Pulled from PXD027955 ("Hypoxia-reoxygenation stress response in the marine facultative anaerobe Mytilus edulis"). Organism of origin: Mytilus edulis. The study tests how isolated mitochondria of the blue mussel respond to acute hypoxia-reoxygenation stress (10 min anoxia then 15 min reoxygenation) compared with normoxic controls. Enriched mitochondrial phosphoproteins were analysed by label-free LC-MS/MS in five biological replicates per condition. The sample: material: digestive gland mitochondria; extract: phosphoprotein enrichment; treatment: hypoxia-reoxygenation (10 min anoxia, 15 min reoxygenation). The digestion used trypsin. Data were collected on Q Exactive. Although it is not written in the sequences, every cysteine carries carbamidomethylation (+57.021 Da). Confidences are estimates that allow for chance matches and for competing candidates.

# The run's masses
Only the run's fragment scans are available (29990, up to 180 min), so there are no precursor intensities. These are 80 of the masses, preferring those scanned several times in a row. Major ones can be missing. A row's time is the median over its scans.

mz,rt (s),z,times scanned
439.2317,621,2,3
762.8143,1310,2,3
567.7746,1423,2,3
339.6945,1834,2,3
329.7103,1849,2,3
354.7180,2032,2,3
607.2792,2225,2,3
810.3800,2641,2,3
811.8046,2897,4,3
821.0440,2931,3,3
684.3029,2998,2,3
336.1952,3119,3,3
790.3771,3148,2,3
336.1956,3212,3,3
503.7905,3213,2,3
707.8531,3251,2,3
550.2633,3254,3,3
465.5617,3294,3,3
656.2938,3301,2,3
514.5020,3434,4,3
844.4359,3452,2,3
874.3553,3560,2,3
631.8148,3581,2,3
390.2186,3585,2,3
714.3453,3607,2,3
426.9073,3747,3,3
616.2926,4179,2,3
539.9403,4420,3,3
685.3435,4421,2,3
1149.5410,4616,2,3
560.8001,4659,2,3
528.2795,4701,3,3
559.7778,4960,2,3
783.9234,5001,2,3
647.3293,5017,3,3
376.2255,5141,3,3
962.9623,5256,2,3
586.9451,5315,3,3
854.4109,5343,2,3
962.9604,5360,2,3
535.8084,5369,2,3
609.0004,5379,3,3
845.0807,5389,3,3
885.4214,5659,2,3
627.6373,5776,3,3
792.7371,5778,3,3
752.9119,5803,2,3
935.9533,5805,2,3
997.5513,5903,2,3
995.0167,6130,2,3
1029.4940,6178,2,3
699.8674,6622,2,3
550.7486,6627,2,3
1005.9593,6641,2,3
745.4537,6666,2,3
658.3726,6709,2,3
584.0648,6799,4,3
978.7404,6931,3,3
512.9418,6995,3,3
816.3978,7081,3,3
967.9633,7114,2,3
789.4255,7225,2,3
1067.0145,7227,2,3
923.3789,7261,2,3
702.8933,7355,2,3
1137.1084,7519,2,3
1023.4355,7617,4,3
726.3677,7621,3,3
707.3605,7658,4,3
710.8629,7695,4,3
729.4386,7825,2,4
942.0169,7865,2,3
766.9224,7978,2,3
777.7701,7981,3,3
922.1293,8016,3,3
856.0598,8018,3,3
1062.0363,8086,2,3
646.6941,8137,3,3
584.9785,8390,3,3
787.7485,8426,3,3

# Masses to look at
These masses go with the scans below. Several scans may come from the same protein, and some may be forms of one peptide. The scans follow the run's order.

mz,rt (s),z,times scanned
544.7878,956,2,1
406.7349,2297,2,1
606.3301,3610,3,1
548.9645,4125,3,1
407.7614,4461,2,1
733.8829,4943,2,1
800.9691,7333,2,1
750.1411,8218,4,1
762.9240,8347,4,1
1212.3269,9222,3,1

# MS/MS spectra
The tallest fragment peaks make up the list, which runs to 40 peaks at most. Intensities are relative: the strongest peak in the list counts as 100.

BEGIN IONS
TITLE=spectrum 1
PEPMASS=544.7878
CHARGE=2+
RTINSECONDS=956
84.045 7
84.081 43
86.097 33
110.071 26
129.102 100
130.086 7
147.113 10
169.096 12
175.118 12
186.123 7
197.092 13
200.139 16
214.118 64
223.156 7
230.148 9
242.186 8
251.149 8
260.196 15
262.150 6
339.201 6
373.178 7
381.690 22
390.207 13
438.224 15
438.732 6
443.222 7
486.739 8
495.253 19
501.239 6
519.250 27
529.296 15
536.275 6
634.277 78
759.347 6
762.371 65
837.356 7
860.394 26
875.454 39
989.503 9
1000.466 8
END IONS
Sequence: VNLKDEQSR
Reliability: near certain, 99%
Not ruled out: none found
Protein: SCRIB (MEDL_5101, A0A8S3Q6B9)
Fragment assignments:
* 84.045 = Imm-E-H2O
* 84.081 = Imm-K-NH3
* 86.097 = Imm-L/I
* 175.118 = y(1)
* 186.123 = a(2)
* 197.092 = b(2)-NH3
* 214.118 = b(2)
* 242.186 = internal LK
* 262.150 = y(2)
* 373.178 = y(3)-NH3
* 381.690 = y(6)²⁺
* 390.207 = y(3)
* 486.739 = y(8)-NH3²⁺
* 495.253 = y(8)²⁺
* 501.239 = y(4)-H2O
* 519.250 = y(4)
* 536.275 = p-NH3²⁺
* 634.277 = y(5)
* 762.371 = y(6)
* 875.454 = y(7)
* 989.503 = y(8)

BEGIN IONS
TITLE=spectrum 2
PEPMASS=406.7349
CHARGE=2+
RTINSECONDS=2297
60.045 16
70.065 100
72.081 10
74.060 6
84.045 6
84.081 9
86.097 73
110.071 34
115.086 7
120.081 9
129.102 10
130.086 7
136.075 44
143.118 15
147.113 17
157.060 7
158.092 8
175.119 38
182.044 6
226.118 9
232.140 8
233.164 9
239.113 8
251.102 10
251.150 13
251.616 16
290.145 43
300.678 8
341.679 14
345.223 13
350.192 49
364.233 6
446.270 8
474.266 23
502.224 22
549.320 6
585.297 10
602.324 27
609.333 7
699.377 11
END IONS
Sequence: LPQELGR
Reliability: near certain, 99%
Not ruled out: none found
Protein: SCRIB (MEDL_5101, A0A8S3Q6B9)
Fragment assignments:
* 70.065 = Imm-P
* 84.045 = Imm-E-H2O
* 86.097 = Imm-L/I
* 158.092 = y(1)-NH3
* 175.119 = y(1)
* 226.118 = internal PQ
* 232.140 = y(2)
* 341.679 = y(6)-NH3²⁺
* 345.223 = y(3)
* 350.192 = y(6)²⁺
* 474.266 = y(4)
* 585.297 = y(5)-NH3
* 602.324 = y(5)
* 699.377 = y(6)

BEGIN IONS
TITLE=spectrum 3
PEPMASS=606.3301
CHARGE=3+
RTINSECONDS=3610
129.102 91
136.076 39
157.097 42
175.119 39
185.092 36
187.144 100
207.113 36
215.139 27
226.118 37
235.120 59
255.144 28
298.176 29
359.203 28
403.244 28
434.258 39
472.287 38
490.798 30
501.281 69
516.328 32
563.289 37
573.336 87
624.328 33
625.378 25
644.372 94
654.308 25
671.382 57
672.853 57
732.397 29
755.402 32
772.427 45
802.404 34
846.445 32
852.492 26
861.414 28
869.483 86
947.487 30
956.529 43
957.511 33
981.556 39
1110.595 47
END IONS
Sequence: SPLSPHQISPQATLSPR picked at isotope +1
Reliability: near certain, 99%
Not ruled out: none found
Protein: SCRIB (MEDL_5101, A0A8S3Q6B9)
Fragment assignments:
* 157.097 = a(2)
* 175.119 = y(1)
* 185.092 = b(2)
* 187.144 = internal TL-CO
* 215.139 = internal TL
* 226.118 = internal PQ
* 235.120 = internal PH
* 255.144 = y(2)-NH3
* 298.176 = b(3)
* 359.203 = y(3)
* 472.287 = y(4)
* 563.289 = internal PHQIS
* 573.336 = y(5)
* 644.372 = y(6)
* 672.853 = b(13)²⁺
* 755.402 = y(7)-NH3
* 772.427 = y(7)
* 869.483 = y(8)
* 947.487 = b(9)

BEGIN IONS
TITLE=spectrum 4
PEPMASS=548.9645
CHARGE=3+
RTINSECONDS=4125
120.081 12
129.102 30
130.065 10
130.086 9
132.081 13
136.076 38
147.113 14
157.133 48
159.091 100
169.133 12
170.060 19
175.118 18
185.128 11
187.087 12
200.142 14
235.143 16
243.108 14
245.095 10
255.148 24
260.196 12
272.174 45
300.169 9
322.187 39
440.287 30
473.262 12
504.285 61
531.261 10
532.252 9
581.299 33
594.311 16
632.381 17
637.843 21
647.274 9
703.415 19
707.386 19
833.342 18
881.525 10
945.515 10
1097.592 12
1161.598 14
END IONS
Sequence: ALWLSENQAKPM[Oxidation]LK
Reliability: near certain, 99%
Not ruled out: none found
Protein: SCRIB (MEDL_5101, A0A8S3Q6B9)
Fragment assignments:
* 129.102 = y(1)-H2O
* 130.086 = y(1)-NH3
* 147.113 = y(1)
* 157.133 = a(2)
* 159.091 = Imm-W
* 185.128 = b(2)
* 243.108 = internal NQ
* 245.095 = internal PM[Oxidation]
* 260.196 = y(2)
* 272.174 = internal LW-CO
* 300.169 = internal LW
* 440.287 = y(4)-CH4SO
* 473.262 = y(8)²⁺
* 504.285 = y(4)
* 581.299 = y(10)²⁺
* 632.381 = y(5)
* 637.843 = y(11)²⁺
* 703.415 = y(6)
* 881.525 = y(8)-CH4SO
* 945.515 = y(8)
* 1097.592 = y(10)-CH4SO
* 1161.598 = y(10)

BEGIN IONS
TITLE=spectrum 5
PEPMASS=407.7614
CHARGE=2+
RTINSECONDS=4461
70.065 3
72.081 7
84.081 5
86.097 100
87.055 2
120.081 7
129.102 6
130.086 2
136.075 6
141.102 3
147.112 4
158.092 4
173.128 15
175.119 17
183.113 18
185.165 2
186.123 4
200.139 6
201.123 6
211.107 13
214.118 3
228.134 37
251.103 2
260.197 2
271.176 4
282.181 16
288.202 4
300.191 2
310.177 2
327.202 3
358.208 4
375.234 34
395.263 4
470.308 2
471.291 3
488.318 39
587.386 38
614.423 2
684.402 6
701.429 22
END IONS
Sequence: LNVLSLR
Reliability: near certain, 99%
Not ruled out: none found
Protein: SCRIB (MEDL_5101, A0A8S3Q6B9)
Fragment assignments:
* 72.081 = Imm-V
* 86.097 = Imm-L/I
* 87.055 = Imm-N
* 158.092 = y(1)-NH3
* 173.128 = internal LS-CO
* 175.119 = y(1)
* 183.113 = internal LS-H2O
* 186.123 = internal NV-CO
* 200.139 = a(2)
* 201.123 = internal LS
* 211.107 = b(2)-NH3
* 214.118 = internal NV
* 228.134 = b(2)
* 271.176 = y(2)-NH3
* 282.181 = internal VLS-H2O
* 288.202 = y(2)
* 300.191 = internal VLS
* 310.177 = b(3)-NH3
* 327.202 = b(3)
* 358.208 = y(3)-NH3
* 375.234 = y(3)
* 470.308 = y(4)-H2O
* 471.291 = y(4)-NH3
* 488.318 = y(4)
* 587.386 = y(5)
* 684.402 = y(6)-NH3
* 701.429 = y(6)

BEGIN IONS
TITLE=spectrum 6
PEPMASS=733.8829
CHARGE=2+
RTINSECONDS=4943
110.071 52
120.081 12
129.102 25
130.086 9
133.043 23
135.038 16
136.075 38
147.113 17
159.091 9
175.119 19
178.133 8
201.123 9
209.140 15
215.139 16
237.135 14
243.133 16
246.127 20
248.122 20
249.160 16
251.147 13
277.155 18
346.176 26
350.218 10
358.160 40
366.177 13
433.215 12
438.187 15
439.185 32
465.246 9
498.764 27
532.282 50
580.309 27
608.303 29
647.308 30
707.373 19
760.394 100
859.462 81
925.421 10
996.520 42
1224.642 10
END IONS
Sequence: LEDLHVLDVSGNR
Reliability: near certain, 99%
Not ruled out: none found
Protein: SCRIB (MEDL_5101, A0A8S3Q6B9)
Fragment assignments:
* 110.071 = Imm-H
* 175.119 = y(1)
* 209.140 = internal HV-CO
* 215.139 = a(2)
* 237.135 = internal HV
* 243.133 = b(2)
* 350.218 = internal LHV
* 358.160 = b(3)
* 366.177 = internal DLH
* 433.215 = y(4)
* 465.246 = internal DLHV
* 498.764 = y(9)²⁺
* 532.282 = y(5)
* 580.309 = a(5)
* 608.303 = b(5)
* 647.308 = y(6)
* 707.373 = b(6)
* 760.394 = y(7)
* 859.462 = y(8)
* 996.520 = y(9)
* 1224.642 = y(11)

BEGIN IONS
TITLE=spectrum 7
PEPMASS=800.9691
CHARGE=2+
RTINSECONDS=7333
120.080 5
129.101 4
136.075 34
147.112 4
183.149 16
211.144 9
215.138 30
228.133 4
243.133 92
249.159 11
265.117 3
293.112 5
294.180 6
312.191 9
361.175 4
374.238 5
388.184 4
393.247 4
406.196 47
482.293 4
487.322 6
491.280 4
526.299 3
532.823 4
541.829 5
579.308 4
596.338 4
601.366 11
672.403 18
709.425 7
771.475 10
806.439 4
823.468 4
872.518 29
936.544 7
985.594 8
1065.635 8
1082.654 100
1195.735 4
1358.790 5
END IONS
Sequence: LEYLPITVANLNLK
Reliability: near certain, 99%
Not ruled out: none found
Protein: SCRIB (MEDL_5101, A0A8S3Q6B9)
Fragment assignments:
* 129.101 = y(1)-H2O
* 136.075 = Imm-Y
* 147.112 = y(1)
* 183.149 = internal LP-CO
* 211.144 = internal LP
* 215.138 = a(2)
* 228.133 = internal NL
* 243.133 = b(2)
* 265.117 = internal EY-CO
* 293.112 = internal EY
* 294.180 = internal PIT-H2O
* 312.191 = internal PIT
* 374.238 = y(3)
* 388.184 = b(3)-H2O
* 406.196 = b(3)
* 482.293 = internal PITVA
* 487.322 = y(4)
* 532.823 = y(10)-H2O²⁺
* 541.829 = y(10)²⁺
* 596.338 = internal PITVAN
* 601.366 = y(5)
* 672.403 = y(6)
* 771.475 = y(7)
* 872.518 = y(8)
* 985.594 = y(9)
* 1065.635 = y(10)-NH3
* 1082.654 = y(10)
* 1195.735 = y(11)
* 1358.790 = y(12)

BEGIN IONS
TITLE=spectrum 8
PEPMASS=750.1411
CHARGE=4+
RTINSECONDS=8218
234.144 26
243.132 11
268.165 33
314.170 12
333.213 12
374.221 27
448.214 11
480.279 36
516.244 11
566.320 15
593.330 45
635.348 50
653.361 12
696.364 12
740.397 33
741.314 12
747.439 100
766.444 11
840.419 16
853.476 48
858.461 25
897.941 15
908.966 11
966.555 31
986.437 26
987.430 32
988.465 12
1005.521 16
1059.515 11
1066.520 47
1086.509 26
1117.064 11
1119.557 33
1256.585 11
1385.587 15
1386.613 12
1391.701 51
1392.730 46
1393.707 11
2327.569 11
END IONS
Sequence: AGGPLGLSIVGGSDLSSHPFGVDEPGIFVSK picked at isotope +1
Reliability: very likely, 90%
Not ruled out: none found
Protein: SCRIB (MEDL_5101, A0A8S3Q6B9)
Fragment assignments:
* 234.144 = y(2)
* 268.165 = internal GPL
* 333.213 = y(3)
* 374.221 = y(7)²⁺
* 480.279 = y(4)
* 516.244 = internal PFGVD
* 566.320 = b(7)
* 635.348 = b(8)-H2O
* 653.361 = b(8)
* 696.364 = y(13)²⁺
* 747.439 = y(7)
* 766.444 = b(9)
* 858.461 = y(8)-H2O
* 1066.520 = y(21)²⁺
* 1391.701 = y(13)

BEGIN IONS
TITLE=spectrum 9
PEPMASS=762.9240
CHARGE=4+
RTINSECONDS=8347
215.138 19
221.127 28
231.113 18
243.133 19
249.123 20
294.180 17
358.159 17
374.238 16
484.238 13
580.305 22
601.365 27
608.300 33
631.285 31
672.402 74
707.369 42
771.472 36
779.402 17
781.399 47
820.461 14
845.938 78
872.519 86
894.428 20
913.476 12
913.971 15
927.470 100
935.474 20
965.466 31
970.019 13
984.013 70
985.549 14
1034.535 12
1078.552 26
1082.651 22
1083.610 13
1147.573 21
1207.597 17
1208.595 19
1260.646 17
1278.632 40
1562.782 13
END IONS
Against scan 7, the neutral mass is about 1447.74 Da heavier. Recurring here: that scan's b(2), y(3), y(5), y(6), y(7), y(8) and y(10).
Sequence: LEDLHVLDVSGNRLEYLPITVANLNLK
Reliability: near certain, 99%
Not ruled out: none found
Protein: SCRIB (MEDL_5101, A0A8S3Q6B9)
Fragment assignments:
* 215.138 = a(2)
* 243.133 = b(2)
* 358.159 = b(3)
* 374.238 = y(3)
* 580.305 = a(5)
* 601.365 = y(5)
* 608.300 = b(5)
* 672.402 = y(6)
* 707.369 = b(6)
* 771.472 = y(7)
* 845.938 = b(15)²⁺
* 872.519 = y(8)
* 927.470 = b(16)²⁺
* 935.474 = b(8)
* 984.013 = b(17)²⁺
* 1082.651 = y(10)

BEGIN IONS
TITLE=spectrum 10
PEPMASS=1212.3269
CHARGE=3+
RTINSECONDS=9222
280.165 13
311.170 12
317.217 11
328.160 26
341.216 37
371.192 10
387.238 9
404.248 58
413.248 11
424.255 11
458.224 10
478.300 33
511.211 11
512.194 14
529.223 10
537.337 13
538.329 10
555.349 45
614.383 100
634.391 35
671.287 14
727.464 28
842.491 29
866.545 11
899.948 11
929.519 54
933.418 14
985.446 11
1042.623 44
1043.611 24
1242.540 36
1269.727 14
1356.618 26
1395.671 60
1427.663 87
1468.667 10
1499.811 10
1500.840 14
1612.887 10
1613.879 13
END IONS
Sequence: LLNLTPTIGNCDNLQELIITENLLSDLPISIGK
Reliability: very likely, 90%
Not ruled out: none found
Protein: SCRIB (MEDL_5101, A0A8S3Q6B9)
Fragment assignments:
* 317.217 = y(3)
* 341.216 = b(3)
* 371.192 = internal LQE
* 404.248 = y(4)
* 458.224 = internal ITEN
* 537.337 = b(5)-H2O
* 538.329 = b(5)-NH3
* 555.349 = b(5)
* 614.383 = y(6)
* 634.391 = b(6)-H2O
* 727.464 = y(7)
* 842.491 = y(8)
* 866.545 = b(8)
* 929.519 = y(9)
* 1042.623 = y(10)
* 1269.727 = y(12)
* 1499.811 = y(14)
* 1612.887 = y(15)
* 1613.879 = y(15) isotope

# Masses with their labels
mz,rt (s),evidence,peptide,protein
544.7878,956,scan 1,VNLKDEQSR,SCRIB (A0A8S3Q6B9)
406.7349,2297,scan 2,LPQELGR,SCRIB (A0A8S3Q6B9)
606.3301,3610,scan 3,SPLSPHQISPQATLSPR picked at isotope +1,SCRIB (A0A8S3Q6B9)
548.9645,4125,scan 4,ALWLSENQAKPM[Oxidation]LK,SCRIB (A0A8S3Q6B9)
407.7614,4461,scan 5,LNVLSLR,SCRIB (A0A8S3Q6B9)
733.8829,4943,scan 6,LEDLHVLDVSGNR,SCRIB (A0A8S3Q6B9)
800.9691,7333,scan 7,LEYLPITVANLNLK,SCRIB (A0A8S3Q6B9)
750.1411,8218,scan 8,AGGPLGLSIVGGSDLSSHPFGVDEPGIFVSK picked at isotope +1,SCRIB (A0A8S3Q6B9)
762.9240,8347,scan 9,LEDLHVLDVSGNRLEYLPITVANLNLK,SCRIB (A0A8S3Q6B9)
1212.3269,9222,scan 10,LLNLTPTIGNCDNLQELIITENLLSDLPISIGK,SCRIB (A0A8S3Q6B9)

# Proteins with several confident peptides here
- Scans 1, 2, 3, 4, 5, 6, 7, 8, 9 and 10: 10 peptides of SCRIB (MEDL_5101, A0A8S3Q6B9). These scans cover residues 203-235, 262-268, 275-322, 601-609, 909-925 and 1030-1060 of its 1751 residues.